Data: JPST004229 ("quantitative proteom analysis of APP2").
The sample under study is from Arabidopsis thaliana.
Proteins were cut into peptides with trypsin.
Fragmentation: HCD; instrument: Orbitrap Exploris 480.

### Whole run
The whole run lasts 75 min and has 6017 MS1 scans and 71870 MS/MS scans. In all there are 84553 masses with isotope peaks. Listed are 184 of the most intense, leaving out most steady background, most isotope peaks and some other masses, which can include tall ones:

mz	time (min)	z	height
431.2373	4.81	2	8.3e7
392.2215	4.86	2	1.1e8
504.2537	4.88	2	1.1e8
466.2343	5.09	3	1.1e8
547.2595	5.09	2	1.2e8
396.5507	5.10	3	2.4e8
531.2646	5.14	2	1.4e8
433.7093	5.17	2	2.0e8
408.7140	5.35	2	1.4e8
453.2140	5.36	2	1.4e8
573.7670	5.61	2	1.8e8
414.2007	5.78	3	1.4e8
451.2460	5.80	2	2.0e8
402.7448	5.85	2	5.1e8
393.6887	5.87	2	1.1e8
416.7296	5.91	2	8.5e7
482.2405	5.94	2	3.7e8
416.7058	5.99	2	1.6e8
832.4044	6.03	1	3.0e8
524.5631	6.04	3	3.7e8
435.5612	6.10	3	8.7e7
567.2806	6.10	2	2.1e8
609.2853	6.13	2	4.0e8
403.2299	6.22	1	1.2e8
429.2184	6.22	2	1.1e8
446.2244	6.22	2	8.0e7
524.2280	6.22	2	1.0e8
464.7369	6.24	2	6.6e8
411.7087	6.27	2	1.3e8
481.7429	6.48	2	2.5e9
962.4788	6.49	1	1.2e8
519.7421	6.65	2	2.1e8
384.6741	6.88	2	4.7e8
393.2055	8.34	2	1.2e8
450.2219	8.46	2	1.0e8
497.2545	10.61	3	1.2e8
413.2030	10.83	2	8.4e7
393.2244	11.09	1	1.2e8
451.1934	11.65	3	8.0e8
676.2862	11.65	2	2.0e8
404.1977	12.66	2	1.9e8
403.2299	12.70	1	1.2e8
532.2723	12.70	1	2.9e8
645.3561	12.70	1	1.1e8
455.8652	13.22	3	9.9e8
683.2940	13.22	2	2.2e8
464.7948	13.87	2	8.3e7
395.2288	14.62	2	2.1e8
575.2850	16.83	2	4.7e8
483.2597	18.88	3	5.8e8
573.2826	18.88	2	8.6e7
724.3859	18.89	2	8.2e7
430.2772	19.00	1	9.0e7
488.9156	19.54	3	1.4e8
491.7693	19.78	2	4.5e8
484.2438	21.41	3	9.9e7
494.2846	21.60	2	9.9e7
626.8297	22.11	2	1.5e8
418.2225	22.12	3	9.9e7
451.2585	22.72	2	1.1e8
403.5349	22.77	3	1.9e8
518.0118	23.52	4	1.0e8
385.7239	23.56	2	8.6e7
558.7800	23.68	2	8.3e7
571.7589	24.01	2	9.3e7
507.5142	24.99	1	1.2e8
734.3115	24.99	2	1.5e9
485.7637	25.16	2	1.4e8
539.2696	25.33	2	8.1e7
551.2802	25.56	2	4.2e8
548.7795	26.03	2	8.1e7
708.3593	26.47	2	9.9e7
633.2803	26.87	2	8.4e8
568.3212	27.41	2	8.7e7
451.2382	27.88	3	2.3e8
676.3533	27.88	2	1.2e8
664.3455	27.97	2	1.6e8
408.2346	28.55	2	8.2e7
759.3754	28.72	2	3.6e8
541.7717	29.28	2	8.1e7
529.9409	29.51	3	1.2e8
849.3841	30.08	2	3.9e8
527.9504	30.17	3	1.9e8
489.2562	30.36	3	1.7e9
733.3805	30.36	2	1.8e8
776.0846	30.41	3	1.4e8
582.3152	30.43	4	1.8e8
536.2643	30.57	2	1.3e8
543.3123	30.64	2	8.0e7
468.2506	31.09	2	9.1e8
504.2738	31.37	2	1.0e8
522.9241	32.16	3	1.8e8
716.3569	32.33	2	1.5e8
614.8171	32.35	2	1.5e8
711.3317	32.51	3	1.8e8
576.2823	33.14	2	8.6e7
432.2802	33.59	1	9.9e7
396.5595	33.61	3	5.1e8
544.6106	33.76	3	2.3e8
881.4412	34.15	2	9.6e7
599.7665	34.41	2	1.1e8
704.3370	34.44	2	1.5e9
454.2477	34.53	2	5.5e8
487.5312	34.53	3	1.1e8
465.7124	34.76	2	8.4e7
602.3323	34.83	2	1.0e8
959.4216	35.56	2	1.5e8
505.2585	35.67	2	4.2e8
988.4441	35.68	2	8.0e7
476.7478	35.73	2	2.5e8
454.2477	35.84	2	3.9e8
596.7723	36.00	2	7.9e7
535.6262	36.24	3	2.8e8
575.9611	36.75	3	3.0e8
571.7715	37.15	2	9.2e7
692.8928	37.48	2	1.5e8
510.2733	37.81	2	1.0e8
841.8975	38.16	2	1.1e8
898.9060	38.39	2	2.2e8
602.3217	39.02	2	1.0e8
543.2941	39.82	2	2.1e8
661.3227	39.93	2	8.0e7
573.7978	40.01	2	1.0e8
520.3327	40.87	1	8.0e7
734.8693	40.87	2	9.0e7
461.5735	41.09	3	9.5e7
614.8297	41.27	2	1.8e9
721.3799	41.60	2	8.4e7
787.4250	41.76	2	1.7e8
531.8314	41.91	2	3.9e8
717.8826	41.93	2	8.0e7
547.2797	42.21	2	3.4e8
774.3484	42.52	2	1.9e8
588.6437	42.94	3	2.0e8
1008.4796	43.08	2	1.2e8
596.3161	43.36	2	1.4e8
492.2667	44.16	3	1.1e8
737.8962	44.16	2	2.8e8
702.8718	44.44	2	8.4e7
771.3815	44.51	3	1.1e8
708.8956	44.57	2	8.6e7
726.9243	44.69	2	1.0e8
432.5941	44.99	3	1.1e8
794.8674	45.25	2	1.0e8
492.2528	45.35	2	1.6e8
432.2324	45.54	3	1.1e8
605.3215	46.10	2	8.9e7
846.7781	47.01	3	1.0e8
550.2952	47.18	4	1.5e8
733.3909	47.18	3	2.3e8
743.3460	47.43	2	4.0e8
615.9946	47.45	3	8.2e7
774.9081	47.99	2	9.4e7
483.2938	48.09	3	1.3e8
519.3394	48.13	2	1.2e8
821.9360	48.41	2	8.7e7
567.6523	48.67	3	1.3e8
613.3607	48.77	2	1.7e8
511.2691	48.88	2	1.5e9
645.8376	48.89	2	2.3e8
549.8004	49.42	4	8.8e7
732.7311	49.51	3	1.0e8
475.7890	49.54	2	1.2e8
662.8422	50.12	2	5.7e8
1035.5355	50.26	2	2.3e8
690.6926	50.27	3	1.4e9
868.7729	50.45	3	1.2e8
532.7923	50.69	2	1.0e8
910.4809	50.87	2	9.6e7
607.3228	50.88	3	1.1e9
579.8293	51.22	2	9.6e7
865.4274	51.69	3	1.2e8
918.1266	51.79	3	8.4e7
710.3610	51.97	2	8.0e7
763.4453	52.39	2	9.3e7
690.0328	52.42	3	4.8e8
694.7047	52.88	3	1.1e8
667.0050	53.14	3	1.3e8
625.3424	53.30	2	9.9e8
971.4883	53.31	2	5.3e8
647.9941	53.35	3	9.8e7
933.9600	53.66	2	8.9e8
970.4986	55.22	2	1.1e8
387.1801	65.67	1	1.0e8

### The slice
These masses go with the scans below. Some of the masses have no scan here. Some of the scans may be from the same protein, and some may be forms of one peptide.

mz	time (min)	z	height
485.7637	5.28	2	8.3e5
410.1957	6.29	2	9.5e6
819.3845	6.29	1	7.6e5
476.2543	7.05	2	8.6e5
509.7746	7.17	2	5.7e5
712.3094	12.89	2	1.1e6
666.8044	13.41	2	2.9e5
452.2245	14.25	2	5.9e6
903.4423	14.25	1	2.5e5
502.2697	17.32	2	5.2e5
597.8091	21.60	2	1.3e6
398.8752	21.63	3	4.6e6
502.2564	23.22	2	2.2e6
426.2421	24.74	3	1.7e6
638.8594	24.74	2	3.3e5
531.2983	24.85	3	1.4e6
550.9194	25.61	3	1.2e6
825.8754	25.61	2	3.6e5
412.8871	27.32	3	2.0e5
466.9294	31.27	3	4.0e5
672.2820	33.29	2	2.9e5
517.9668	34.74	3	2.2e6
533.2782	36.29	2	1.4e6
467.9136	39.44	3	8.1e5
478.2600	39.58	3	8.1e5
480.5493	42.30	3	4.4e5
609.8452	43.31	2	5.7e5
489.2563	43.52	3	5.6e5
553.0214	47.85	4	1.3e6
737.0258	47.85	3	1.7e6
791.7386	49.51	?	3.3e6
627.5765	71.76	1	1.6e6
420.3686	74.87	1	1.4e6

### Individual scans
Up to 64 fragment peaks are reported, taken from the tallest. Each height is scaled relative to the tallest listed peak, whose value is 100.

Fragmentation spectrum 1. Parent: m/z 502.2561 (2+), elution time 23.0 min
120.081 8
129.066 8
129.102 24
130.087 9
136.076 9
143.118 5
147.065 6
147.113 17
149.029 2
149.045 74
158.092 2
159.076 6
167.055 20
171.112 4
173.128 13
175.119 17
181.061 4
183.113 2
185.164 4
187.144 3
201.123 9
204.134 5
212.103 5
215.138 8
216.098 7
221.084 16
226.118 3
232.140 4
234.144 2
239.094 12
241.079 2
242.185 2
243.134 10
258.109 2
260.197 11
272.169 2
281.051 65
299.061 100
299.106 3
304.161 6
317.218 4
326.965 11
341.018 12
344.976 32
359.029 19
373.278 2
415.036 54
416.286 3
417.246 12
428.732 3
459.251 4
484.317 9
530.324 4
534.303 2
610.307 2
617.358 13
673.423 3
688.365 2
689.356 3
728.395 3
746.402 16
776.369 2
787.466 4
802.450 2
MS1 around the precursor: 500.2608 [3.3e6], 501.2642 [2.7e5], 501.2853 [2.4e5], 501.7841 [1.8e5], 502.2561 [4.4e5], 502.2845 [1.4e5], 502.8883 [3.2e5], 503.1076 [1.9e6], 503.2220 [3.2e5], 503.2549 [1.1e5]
Assigned peaks: 158.092: y1-NH3, 175.119: y1, 241.079: b2-NH3, 258.109: b2, 304.161: y2, 417.246: y3, 428.732: y7-H2O++, 530.324: y4, 617.358: y5, 728.395: y6-H2O, 746.402: y6
Proposed peptide: EQESLLER
Assignment confidence: 90%
Also possible: none

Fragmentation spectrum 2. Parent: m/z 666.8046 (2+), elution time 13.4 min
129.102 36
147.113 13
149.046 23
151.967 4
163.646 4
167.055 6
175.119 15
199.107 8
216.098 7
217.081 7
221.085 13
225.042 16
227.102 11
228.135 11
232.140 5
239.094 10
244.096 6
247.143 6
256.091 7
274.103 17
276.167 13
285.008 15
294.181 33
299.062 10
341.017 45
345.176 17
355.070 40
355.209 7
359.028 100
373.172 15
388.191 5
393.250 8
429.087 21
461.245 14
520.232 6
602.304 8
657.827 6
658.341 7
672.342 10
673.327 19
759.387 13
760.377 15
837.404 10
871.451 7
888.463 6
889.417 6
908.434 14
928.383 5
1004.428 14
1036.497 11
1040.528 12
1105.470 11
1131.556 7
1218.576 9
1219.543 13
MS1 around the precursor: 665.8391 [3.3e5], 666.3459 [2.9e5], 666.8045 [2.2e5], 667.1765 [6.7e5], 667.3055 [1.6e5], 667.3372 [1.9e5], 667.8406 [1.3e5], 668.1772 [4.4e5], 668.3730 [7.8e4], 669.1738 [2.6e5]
Assigned peaks: 175.119: y1, 228.135: b2, 461.245: y4, 673.327: y6, 889.417: y8, 1004.428: y9, 1105.470: y10, 1219.543: y11
Proposed peptide: INTDESPN(deam)TANR
Assignment confidence: 80%
Also possible: INTDESPNTAN(deam)R (5%)

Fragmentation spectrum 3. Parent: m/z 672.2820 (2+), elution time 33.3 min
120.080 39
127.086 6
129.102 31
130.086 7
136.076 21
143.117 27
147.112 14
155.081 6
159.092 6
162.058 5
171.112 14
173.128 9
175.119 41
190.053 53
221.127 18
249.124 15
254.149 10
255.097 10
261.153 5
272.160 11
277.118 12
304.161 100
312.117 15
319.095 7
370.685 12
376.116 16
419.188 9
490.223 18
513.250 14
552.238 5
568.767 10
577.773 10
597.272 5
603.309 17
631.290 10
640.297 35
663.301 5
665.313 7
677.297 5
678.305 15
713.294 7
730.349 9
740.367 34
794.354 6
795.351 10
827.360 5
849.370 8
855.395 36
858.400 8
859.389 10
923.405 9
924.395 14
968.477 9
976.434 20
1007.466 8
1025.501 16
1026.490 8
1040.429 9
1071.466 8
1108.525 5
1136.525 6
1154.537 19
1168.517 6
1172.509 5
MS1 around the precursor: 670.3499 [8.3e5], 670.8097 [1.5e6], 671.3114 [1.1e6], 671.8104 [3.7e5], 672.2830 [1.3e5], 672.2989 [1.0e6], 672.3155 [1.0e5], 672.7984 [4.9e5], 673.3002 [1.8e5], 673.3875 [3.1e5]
Assigned peaks: 120.080: imm. F, 129.102: y1-H2O, 130.086: y1-NH3, 147.112: y1, 249.124: a2, 277.118: b2, 678.305: y6, 849.370: y8
Proposed peptide: FEAM(ox)GNPFDGDK
Assignment confidence: 70%
Also possible: none

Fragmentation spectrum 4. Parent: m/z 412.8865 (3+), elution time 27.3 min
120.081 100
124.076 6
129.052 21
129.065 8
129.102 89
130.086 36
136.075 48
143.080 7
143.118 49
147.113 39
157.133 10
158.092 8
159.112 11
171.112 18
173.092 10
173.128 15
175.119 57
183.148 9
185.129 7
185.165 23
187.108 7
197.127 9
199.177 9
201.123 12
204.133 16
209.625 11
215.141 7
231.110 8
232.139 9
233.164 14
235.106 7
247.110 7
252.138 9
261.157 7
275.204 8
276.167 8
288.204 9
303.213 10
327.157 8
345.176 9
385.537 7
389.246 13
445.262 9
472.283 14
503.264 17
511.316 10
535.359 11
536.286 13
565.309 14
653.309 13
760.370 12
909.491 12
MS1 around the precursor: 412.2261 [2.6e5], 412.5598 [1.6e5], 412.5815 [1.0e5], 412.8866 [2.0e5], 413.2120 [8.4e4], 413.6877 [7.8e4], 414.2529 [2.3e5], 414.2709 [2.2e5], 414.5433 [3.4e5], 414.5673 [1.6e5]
Assigned peaks: no assignments
Proposed peptide: no reliable match

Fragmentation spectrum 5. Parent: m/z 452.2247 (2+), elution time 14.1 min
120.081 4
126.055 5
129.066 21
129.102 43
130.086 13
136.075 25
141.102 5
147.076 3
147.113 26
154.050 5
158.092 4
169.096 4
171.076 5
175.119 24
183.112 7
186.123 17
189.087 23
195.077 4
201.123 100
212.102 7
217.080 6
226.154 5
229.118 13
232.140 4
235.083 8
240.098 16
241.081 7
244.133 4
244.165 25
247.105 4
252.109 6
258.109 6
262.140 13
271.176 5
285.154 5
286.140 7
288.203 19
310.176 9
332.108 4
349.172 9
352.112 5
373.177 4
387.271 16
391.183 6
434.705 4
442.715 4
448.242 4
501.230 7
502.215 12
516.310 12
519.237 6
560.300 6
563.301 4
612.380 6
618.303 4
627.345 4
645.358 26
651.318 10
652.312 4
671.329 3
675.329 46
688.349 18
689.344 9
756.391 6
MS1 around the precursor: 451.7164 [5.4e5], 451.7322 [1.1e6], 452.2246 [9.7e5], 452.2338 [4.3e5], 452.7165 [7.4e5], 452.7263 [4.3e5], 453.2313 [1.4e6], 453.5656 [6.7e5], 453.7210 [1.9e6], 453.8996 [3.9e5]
Assigned peaks: 129.102: y1-H2O, 130.086: y1-NH3, 147.113: y1, 201.123: a2, 229.118: b2, 244.133: y2-H2O, 262.140: y2, 285.154: int GVQ, 286.140: b3, 373.177: y3-H2O, 391.183: y3, 501.230: y4-H2O, 502.215: y4-NH3, 519.237: y4, 618.303: y5, 675.329: y6
Proposed peptide: DLGVQEDK
Assignment confidence: 99%
Also possible: none

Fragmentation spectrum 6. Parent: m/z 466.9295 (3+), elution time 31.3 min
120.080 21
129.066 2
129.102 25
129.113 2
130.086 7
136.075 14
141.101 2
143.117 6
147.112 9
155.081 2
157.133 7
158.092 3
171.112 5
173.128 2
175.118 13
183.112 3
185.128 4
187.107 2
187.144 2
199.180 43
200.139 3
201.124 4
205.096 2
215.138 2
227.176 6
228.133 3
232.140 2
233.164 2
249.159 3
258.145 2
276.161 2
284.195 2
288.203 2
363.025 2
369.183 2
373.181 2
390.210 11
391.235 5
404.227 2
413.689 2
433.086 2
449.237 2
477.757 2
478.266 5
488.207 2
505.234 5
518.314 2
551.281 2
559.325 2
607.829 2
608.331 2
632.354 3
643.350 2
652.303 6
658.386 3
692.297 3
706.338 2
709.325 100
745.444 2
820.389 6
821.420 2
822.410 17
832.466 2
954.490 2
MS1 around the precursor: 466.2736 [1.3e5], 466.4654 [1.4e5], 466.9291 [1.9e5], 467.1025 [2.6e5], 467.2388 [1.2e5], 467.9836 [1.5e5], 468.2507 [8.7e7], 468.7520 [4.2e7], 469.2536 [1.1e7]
Assigned peaks: 120.080: imm. F, 129.102: y1-H2O, 130.086: y1-NH3, 147.112: y1, 157.133: a2, 185.128: b2, 258.145: y2-H2O, 276.161: y2, 449.237: y7++, 477.757: y8++, 551.281: y9++, 607.829: y10++, 608.331: y10++ iso1, 643.350: y11++, 954.490: y8
Proposed peptide: LALFGHNKLEEK
Assignment confidence: 99%
Also possible: none

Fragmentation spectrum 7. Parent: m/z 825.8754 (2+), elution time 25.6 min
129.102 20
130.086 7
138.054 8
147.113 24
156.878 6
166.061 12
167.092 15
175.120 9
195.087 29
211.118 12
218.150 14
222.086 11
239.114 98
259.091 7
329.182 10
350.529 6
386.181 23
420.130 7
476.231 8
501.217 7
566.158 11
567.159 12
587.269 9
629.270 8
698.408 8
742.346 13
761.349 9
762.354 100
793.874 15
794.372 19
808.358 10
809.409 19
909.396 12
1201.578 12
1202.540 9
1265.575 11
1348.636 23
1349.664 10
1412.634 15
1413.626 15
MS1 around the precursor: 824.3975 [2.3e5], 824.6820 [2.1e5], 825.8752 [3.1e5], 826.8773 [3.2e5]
Assigned peaks: 129.102: y1-H2O, 130.086: y1-NH3, 147.113: y1, 211.118: a2, 218.150: y2, 239.114: b2, 329.182: y3-H2O, 386.181: b3, 476.231: y4, 629.270: b5, 742.346: b6, 793.874: p-CH4SO++, 794.372: p-CH4SO++ iso1, 909.396: y8, 1265.575: y11, 1348.636: y12-CH4SO, 1412.634: y12, 1413.626: y12 iso1
Proposed peptide: THFNELSQM(ox)AEEAK
Assignment confidence: 99%
Also possible: none

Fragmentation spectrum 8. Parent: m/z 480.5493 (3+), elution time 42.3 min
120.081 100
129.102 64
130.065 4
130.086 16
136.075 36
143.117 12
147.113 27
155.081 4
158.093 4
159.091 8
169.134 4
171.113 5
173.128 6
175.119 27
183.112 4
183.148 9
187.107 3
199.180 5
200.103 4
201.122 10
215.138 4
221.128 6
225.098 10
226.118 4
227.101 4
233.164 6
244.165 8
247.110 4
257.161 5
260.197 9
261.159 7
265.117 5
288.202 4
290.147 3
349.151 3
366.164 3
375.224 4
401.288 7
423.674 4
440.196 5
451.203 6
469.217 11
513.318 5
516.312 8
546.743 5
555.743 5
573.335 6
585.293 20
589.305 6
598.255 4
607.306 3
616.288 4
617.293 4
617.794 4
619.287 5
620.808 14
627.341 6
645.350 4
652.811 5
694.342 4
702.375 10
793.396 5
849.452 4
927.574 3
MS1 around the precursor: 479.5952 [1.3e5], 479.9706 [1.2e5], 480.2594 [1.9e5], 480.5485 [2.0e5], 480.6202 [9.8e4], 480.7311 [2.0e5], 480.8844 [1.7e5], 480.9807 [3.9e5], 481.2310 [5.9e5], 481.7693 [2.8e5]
Assigned peaks: no assignments
Proposed peptide: none found

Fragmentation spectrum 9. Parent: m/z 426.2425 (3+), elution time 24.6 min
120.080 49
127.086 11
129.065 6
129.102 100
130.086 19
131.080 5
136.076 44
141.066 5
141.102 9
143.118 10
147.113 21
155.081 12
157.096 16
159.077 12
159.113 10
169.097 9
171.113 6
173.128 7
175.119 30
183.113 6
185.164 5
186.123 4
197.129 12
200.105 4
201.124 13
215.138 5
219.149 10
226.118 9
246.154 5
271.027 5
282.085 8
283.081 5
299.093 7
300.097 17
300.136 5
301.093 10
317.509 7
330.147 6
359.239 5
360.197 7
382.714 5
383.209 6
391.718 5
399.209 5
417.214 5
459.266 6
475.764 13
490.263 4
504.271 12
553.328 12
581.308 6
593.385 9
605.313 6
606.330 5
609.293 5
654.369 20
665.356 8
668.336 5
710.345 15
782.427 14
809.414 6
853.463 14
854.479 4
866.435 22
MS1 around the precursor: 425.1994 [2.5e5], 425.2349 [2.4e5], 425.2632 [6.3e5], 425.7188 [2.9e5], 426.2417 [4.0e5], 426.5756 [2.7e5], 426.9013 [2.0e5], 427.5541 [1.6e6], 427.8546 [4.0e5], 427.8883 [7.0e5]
Assigned peaks: 129.102: a2, 157.096: b2, 175.119: y1, 226.118: int GPA, 246.154: y2, 359.239: y3, 382.714: y7-H2O++, 383.209: y7-NH3++, 391.718: y7++, 475.764: y9++, 504.271: y10++, 553.328: y5, 606.330: b7-NH3, 654.369: y6, 782.427: y7, 853.463: y8
Proposed peptide: GVLGPAQTGHIAR
Assignment confidence: 99%
Also possible: none

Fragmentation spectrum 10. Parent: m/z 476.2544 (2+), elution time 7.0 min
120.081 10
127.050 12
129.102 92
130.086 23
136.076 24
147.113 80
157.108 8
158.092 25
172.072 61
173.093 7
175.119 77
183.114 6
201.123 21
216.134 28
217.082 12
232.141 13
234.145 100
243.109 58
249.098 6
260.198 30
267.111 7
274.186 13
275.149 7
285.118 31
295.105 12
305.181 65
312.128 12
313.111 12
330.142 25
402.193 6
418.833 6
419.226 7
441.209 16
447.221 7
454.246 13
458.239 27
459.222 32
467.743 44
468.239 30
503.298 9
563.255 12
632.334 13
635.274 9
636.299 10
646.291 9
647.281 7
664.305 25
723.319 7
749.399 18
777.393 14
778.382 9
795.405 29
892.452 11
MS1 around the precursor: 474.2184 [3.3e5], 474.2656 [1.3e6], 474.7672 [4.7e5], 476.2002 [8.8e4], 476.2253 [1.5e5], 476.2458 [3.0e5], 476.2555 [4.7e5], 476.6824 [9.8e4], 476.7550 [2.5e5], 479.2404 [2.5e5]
Assigned peaks: 136.076: imm. Y, 157.108: y1-H2O, 158.092: y1-NH3, 175.119: y1, 467.743: p-NH3++, 503.298: y4, 563.255: b4, 632.334: y5, 646.291: b5-H2O, 647.281: b5-NH3, 664.305: b5, 749.399: a6, 777.393: b6, 778.382: y6-NH3, 795.405: y6
Proposed peptide: RYENTLR
Assignment confidence: 99%
Also possible: none

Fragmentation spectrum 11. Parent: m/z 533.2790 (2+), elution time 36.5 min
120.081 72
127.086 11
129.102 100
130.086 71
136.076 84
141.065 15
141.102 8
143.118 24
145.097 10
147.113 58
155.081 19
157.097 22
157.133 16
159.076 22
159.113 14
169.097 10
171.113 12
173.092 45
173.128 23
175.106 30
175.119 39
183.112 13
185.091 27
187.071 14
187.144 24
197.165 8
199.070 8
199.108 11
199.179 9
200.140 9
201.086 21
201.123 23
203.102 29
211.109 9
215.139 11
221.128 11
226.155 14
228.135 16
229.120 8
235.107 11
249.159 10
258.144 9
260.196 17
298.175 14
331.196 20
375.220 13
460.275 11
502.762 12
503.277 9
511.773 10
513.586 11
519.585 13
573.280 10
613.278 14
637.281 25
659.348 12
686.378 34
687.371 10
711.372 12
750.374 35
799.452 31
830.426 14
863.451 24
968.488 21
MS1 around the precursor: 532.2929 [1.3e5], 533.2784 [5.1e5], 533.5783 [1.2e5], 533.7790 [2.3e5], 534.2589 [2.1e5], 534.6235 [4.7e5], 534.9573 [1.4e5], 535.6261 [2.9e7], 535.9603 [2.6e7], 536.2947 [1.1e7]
Assigned peaks: 129.102: y1-H2O, 130.086: y1-NH3, 147.113: y1, 175.106: a2, 185.091: b2-H2O, 203.102: b2, 258.144: y2-H2O, 298.175: b3-H2O, 375.220: y3, 637.281: y5, 750.374: y6, 799.452: y7-CH4SO, 863.451: y7
Proposed peptide: TTLLDM(ox)VEK
Assignment confidence: 99%
Also possible: none

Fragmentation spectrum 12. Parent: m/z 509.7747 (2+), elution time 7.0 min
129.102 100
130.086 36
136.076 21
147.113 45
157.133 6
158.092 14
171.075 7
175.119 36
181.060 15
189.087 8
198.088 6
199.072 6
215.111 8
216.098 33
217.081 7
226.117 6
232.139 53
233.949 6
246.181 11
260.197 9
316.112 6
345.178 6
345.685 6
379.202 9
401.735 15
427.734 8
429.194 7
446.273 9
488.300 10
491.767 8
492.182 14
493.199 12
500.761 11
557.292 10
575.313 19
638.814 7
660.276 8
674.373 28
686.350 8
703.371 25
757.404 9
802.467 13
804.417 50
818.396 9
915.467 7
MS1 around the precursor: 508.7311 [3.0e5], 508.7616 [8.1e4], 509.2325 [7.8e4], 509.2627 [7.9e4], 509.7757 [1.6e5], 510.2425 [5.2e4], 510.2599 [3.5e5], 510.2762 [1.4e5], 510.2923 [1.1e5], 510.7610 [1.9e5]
Assigned peaks: 129.102: y1-H2O, 130.086: y1-NH3, 147.113: y1, 189.087: a2, 199.072: b2-H2O, 217.081: b2, 246.181: y2, 316.112: int GEE, 345.178: b3, 401.735: y7++, 488.300: y4, 500.761: p-H2O++, 660.276: b6, 674.373: y6, 802.467: y7
Proposed peptide: TDKGEEIVK
Assignment confidence: 99%
Also possible: none

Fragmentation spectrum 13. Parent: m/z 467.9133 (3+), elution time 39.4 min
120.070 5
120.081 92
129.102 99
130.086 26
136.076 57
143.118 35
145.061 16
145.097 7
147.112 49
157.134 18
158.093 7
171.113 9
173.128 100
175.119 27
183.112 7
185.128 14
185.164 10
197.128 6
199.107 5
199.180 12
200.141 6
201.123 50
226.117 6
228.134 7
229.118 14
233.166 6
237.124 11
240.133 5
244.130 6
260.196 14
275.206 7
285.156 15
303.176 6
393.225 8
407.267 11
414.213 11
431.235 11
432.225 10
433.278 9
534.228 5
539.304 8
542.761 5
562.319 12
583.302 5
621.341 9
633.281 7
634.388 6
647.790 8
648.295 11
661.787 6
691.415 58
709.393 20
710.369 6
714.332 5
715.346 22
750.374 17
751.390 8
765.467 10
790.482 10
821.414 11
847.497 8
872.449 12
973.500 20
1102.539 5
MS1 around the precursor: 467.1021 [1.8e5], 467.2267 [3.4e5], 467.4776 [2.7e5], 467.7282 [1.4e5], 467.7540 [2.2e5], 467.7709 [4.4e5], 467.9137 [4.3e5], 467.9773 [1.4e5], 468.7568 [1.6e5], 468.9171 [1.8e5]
Assigned peaks: 120.081: imm. F, 129.102: y1-H2O, 130.086: y1-NH3, 136.076: imm. Y, 147.112: y1, 173.128: a2, 183.112: b2-H2O, 200.141: int AK, 201.123: b2, 229.118: int VE, 275.206: y2, 433.278: y4, 562.319: y5, 709.393: y6, 872.449: y7, 973.500: y8, 1102.539: y9
Proposed peptide: SLVETYFESAKK
Assignment confidence: 99%
Also possible: none

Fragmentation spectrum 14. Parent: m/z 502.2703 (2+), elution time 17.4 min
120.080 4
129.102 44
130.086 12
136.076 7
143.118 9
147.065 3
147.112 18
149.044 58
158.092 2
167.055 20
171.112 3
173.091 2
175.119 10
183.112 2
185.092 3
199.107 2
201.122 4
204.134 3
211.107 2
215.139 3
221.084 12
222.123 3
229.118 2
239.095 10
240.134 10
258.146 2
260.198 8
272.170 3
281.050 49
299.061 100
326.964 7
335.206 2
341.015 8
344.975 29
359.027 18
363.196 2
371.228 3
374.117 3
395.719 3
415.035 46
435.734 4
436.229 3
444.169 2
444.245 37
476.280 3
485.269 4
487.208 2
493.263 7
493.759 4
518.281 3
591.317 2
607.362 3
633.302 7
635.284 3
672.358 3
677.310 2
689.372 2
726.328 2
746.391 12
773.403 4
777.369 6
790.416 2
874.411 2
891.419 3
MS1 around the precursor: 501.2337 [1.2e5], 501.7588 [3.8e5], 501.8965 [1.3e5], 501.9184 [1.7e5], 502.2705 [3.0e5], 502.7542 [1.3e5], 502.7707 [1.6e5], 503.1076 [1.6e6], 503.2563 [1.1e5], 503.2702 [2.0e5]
Assigned peaks: 129.102: y1-H2O, 130.086: y1-NH3, 147.112: y1, 240.134: b2-H2O, 258.146: b2, 260.198: y2, 371.228: b3, 493.263: p-H2O++, 493.759: p-NH3++, 518.281: y4, 633.302: y5, 726.328: b6-H2O, 746.391: y6
Proposed peptide: EKLDEELK
Assignment confidence: 75%
Also possible: none

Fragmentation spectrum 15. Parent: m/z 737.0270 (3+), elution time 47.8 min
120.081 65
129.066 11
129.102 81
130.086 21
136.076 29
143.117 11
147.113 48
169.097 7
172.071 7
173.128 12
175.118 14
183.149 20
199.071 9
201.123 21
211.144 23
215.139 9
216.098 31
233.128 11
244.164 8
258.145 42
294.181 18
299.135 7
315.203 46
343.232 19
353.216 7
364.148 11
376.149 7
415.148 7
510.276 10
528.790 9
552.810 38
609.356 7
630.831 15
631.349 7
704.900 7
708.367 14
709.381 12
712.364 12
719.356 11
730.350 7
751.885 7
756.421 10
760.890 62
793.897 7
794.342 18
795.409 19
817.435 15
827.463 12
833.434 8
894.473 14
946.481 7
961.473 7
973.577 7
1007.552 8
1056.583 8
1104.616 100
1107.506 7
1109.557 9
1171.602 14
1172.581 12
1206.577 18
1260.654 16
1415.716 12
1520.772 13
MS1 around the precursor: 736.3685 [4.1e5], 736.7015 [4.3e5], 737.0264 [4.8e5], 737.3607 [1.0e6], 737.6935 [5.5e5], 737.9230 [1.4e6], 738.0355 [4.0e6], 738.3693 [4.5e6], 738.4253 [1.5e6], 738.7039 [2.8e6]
Assigned peaks: 120.081: imm. F, 129.102: y1-H2O, 130.086: y1-NH3, 147.113: y1, 294.181: y2, 528.790: y9++, 609.356: y5, 708.367: y12++, 730.350: b7-CH4SO, 756.421: y6, 793.897: y14++, 794.342: b7, 1056.583: y9, 1171.602: y10, 1415.716: y12
Proposed peptide: KFEAM(ox)GNPFDGDKFTTLFK
Assignment confidence: 90%
Also possible: none
Likely co-fragmented peptide: SLGIPLVGLDTHPR (2+), giving 175.118: y1, 201.123: b2, 258.145: b3, 510.276: y4, 795.409: y7, 894.473: y8, 1104.616: y10

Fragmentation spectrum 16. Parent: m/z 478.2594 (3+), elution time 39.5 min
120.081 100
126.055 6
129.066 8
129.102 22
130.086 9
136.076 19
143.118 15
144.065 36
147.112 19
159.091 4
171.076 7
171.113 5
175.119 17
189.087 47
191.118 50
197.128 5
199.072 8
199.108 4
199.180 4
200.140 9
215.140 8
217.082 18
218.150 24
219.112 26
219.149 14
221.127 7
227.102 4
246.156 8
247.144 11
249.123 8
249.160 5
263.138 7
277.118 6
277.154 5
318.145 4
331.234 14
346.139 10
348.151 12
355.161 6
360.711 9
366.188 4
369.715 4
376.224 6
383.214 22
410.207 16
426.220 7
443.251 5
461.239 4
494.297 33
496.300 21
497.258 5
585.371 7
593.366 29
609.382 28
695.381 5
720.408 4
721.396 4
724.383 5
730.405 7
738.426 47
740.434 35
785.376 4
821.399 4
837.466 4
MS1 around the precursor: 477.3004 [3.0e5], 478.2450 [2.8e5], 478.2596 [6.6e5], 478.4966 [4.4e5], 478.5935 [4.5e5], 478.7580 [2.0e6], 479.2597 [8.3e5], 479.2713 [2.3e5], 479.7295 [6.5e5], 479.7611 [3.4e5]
Assigned peaks: 129.066: b2, 175.119: y1, 355.161: b4, 426.220: y3, 497.258: y4, 724.383: y6, 837.466: y7
Proposed peptide: GAPEQILNLAHNR
Assignment confidence: 90%
Also possible: none

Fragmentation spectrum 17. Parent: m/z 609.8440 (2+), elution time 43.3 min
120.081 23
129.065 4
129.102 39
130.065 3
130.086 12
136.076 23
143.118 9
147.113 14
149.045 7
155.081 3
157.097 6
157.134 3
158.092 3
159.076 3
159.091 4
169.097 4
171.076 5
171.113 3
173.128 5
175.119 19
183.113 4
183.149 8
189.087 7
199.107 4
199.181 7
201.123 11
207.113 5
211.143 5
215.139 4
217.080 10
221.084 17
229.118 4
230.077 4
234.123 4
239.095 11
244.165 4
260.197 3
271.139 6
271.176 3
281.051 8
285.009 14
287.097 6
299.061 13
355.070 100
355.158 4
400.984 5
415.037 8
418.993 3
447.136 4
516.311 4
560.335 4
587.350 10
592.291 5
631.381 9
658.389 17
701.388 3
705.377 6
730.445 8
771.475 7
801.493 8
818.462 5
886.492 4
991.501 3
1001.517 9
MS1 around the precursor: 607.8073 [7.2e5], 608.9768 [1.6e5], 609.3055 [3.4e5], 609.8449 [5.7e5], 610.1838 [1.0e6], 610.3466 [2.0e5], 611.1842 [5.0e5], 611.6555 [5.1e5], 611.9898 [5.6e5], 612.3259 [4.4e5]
Assigned peaks: 120.081: imm. F, 129.102: a2, 130.086: y1-NH3, 147.113: y1, 157.097: b2, 260.197: y2, 271.139: b3, 560.335: y6, 631.381: y7, 730.445: y8, 801.493: y9
Proposed peptide: GVNFAVAGATALK
Assignment confidence: 99%
Also possible: none
Likely co-fragmented peptide: TDDDLAAEVLR (2+), giving 175.119: y1, 217.080: b2, 447.136: b4, 516.311: y4, 587.350: y5, 658.389: y6, 771.475: y7

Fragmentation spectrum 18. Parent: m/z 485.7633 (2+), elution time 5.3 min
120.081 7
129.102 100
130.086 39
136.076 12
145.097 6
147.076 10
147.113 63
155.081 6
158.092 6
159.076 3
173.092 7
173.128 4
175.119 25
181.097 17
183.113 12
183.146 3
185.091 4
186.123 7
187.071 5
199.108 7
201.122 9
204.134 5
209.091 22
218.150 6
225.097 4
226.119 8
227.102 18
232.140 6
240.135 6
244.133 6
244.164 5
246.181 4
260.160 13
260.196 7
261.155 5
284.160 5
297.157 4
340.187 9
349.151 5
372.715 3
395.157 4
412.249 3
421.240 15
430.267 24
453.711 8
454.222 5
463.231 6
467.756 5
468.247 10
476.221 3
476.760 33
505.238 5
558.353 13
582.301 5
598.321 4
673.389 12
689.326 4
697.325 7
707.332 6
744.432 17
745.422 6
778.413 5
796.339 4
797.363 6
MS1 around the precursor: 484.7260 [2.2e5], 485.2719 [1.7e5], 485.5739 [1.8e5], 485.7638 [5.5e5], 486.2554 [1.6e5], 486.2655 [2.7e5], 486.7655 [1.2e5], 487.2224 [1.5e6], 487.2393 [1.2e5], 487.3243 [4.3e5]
Assigned peaks: 129.102: y1-H2O, 130.086: y1-NH3, 147.113: y1, 159.076: int AD-CO, 185.091: int PS, 187.071: int AD, 199.108: a2, 209.091: b2-H2O, 227.102: b2, 246.181: y2, 284.160: int PSV, 372.715: y7++, 395.157: b4-H2O, 412.249: y4-H2O, 421.240: y8++, 430.267: y4, 476.760: p-H2O++, 558.353: y5, 673.389: y6, 707.332: b7-H2O, 744.432: y7
Proposed peptide: EPADKPSVK
Assignment confidence: 99%
Also possible: none

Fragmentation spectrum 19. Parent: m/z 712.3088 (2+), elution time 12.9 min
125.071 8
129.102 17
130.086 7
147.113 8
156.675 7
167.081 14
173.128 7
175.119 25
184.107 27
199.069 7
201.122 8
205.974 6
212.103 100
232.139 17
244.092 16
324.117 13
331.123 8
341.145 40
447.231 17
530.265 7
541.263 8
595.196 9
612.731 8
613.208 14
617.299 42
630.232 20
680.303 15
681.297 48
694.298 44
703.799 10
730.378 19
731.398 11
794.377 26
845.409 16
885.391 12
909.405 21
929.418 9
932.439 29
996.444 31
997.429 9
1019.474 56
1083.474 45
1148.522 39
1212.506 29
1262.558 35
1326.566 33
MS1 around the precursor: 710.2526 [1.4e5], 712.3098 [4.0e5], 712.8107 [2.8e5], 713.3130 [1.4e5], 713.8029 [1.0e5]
Assigned peaks: 173.128: int IS-CO, 175.119: y1, 184.107: a2, 201.122: int IS, 212.103: b2, 244.092: int NE, 324.117: b3-NH3, 331.123: int NES, 341.145: b3, 447.231: y4, 530.265: y5-CH4SO, 613.208: b6-NH3, 617.299: y6-CH4SO, 630.232: b6, 681.297: y6, 703.799: p-NH3++, 730.378: y7-CH4SO, 794.377: y7, 845.409: y8-CH4SO, 909.405: y8, 932.439: y9-CH4SO, 996.444: y9, 1019.474: y10-CH4SO, 1083.474: y10, 1148.522: y11-CH4SO, 1212.506: y11, 1262.558: y12-CH4SO, 1326.566: y12
Proposed peptide: PNESSDISM(ox)ANSR
Assignment confidence: 99%
Also possible: none

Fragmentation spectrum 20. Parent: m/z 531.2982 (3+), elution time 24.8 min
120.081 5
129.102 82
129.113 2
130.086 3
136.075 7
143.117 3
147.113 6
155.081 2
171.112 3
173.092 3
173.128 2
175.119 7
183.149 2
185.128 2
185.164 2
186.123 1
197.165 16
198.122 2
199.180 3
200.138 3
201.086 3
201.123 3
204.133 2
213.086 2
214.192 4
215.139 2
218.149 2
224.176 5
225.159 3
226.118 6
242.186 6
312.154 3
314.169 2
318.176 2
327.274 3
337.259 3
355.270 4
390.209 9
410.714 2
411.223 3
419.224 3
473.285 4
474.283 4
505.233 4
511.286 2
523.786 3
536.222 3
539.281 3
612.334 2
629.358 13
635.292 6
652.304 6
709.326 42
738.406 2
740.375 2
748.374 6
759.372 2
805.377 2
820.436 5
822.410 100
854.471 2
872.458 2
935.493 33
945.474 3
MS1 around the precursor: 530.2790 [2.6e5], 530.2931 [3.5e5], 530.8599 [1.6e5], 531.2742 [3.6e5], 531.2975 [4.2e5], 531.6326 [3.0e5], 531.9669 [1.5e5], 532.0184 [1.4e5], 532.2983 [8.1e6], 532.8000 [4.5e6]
Assigned peaks: 129.102: y1-H2O, 130.086: y1-NH3, 147.113: y1, 186.123: y2-H2O, 200.138: b2, 204.133: y2, 318.176: y3, 419.224: y4, 511.286: b5, 612.334: y6-NH3, 629.358: y6, 738.406: b7, 854.471: y8
Proposed peptide: AKPDVVQPQPLTNGK
Assignment confidence: 90%
Also possible: none

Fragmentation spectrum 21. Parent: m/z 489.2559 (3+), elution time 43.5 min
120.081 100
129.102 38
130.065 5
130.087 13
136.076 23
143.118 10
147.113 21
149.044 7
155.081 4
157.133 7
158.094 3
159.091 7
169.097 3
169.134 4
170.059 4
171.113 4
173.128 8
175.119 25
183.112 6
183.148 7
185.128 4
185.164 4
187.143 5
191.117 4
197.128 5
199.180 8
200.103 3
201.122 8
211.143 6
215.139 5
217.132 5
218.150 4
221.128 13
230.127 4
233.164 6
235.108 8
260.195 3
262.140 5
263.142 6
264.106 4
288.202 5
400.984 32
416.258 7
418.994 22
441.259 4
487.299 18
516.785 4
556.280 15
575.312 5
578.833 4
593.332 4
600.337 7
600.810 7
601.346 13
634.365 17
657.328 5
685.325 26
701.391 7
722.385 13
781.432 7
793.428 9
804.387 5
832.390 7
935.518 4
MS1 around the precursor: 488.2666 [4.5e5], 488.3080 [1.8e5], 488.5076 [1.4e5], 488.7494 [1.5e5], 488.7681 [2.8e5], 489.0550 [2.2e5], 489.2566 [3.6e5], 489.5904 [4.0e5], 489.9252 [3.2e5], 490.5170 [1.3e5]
Assigned peaks: 120.081: imm. F, 158.094: y1-NH3, 175.119: y1, 221.128: b4++, 288.202: y2, 416.258: y3, 441.259: b4, 487.299: y4, 556.280: b5, 634.365: y5, 657.328: a6, 685.325: b6, 781.432: y6, 832.390: b7
Proposed peptide: GRLNDEFFAQIR
Assignment confidence: 99%
Also possible: none

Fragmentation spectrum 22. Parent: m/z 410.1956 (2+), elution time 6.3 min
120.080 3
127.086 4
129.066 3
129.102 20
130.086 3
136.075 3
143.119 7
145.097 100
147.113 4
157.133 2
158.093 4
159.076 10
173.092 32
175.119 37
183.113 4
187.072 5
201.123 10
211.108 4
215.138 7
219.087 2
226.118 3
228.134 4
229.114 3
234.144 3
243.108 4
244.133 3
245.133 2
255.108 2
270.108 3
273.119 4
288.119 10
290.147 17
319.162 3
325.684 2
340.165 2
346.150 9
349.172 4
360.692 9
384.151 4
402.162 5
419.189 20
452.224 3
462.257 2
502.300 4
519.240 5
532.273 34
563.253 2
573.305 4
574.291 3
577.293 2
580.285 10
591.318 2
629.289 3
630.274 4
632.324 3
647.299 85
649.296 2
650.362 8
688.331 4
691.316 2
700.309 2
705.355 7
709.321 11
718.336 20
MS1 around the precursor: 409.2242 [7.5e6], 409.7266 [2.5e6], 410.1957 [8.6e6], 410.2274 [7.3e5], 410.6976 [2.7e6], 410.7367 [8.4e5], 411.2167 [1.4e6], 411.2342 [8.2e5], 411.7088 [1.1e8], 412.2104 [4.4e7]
Assigned peaks: 145.097: a2, 158.093: y1-NH3, 159.076: int AD-CO, 173.092: b2, 175.119: y1, 187.072: int AD, 270.108: b3-H2O, 273.119: y2-NH3, 288.119: b3, 290.147: y2, 402.162: y3-NH3, 419.189: y3, 532.273: y4, 629.289: y5-H2O, 630.274: y5-NH3, 647.299: y5, 718.336: y6
Proposed peptide: TADIEDR
Assignment confidence: 99%
Also possible: none

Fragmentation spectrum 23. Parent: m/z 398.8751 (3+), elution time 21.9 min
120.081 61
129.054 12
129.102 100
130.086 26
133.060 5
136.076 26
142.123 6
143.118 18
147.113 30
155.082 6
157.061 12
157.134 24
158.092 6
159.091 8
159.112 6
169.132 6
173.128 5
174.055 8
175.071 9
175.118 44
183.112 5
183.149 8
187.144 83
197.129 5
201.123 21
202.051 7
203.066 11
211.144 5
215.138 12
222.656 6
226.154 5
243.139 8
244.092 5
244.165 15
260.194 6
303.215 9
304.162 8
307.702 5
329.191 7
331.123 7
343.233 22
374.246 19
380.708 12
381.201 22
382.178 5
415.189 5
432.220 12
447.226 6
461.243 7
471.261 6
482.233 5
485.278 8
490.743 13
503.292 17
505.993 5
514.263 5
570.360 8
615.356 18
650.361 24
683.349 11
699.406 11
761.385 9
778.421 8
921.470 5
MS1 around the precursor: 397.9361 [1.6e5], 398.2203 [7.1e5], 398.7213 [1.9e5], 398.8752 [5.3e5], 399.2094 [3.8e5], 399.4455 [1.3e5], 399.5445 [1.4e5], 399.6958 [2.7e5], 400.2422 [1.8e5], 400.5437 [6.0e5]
Assigned peaks: 120.081: imm. F, 158.092: y1-NH3, 175.118: y1, 187.144: a2, 197.129: b2-H2O, 215.138: b2, 303.215: y2, 331.123: int SDQ, 374.246: y3, 380.708: y6-H2O++, 381.201: y6-NH3++, 447.226: y7++, 482.233: y8-NH3++, 485.278: y4-H2O, 490.743: y8++, 503.292: y4, 650.361: y5, 761.385: y6-NH3, 778.421: y6
Proposed peptide: TLSDQFEAKR
Assignment confidence: 99%
Also possible: none

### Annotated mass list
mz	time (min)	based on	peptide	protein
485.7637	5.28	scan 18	EPADKPSVK	STT3A
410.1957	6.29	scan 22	TADIEDR	Dimethylallyl, adenosine tRNA methylthiotransferase (Q8VY70)
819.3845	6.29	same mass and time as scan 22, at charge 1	TADIEDR	Dimethylallyl, adenosine tRNA methylthiotransferase (Q8VY70)
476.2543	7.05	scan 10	RYENTLR	At3g28290
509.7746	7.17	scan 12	TDKGEEIVK	STT3A
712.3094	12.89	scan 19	PNESSDISM(ox)ANSR	RPL19A
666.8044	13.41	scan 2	INTDESPN(deam)TANR (site uncertain)	At3g15360
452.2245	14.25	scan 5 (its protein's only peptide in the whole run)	DLGVQEDK	LTPG1 (rests on one peptide)
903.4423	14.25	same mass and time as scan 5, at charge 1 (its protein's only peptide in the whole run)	DLGVQEDK	LTPG1 (rests on one peptide)
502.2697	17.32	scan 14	EKLDEELK (uncertain)	At3g28290, if the peptide is right
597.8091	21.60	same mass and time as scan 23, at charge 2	TLSDQFEAKR	RPL19A (or a close relative)
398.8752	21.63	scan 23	TLSDQFEAKR	RPL19A (or a close relative)
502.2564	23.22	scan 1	EQESLLER	At3g28290
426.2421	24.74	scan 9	GVLGPAQTGHIAR	Dimethylallyl, adenosine tRNA methylthiotransferase (Q8VY70)
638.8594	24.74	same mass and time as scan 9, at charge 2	GVLGPAQTGHIAR	Dimethylallyl, adenosine tRNA methylthiotransferase (Q8VY70)
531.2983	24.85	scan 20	AKPDVVQPQPLTNGK	T1N15.25 (Q9LP61)
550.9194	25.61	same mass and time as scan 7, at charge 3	THFNELSQM(ox)AEEAK	AHA11
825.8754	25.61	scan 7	THFNELSQM(ox)AEEAK	AHA11
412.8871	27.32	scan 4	unknown	-
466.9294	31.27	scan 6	LALFGHNKLEEK	AHA11 (or a close relative)
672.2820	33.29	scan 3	FEAM(ox)GNPFDGDK (uncertain)	At3g28290, if the peptide is right
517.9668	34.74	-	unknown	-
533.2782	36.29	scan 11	TTLLDM(ox)VEK	Dimethylallyl, adenosine tRNA methylthiotransferase (Q8VY70)
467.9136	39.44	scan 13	SLVETYFESAKK	At3g28290
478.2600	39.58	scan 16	GAPEQILNLAHNR	AHA11
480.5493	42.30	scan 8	unknown	-
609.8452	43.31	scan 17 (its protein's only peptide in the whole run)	GVNFAVAGATALK	At1g28600 (rests on one peptide)
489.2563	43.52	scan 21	GRLNDEFFAQIR	Dimethylallyl, adenosine tRNA methylthiotransferase (Q8VY70)
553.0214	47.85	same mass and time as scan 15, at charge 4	KFEAM(ox)GNPFDGDKFTTLFK	At3g28290
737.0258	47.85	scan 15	KFEAM(ox)GNPFDGDKFTTLFK	At3g28290
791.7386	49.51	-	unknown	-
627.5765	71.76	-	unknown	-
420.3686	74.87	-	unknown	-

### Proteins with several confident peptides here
- Scans 1, 10, 13 and 15: 4 peptides of UPF0496 protein At3g28290 (At3g28290, P0DI78). These scans cover residues 96-107, 150-156, 160-178 and 183-190 of its 385 residues. Scans 3 and 14 may belong here too.
- Scans 6, 7 and 16: 3 peptides of ATPase 11, plasma membrane-type (AHA11, Q9LV11). These scans cover residues 46-57, 428-440 and 905-918 of its 956 residues. 1 of the peptides could also come from a close relative.
- Scans 9, 11, 21 and 22: 4 peptides of Dimethylallyl, adenosine tRNA methylthiotransferase (At1g62780, Q8VY70). These scans cover residues 36-48, 113-124, 137-143 and 186-194 of its 237 residues.
- Scans 12 and 18: 2 peptides of Dolichyl-diphosphooligosaccharide--protein glycosyltransferase subunit STT3A (STT3A, Q93ZY3). These scans cover residues 474-482 and 495-503 of its 779 residues.
- Scans 19 and 23: 2 peptides of Large ribosomal subunit protein eL19x (RPL19A, Q9SRX2). These scans cover residues 26-38 and 154-163 of its 214 residues. 1 of the peptides could also come from a close relative.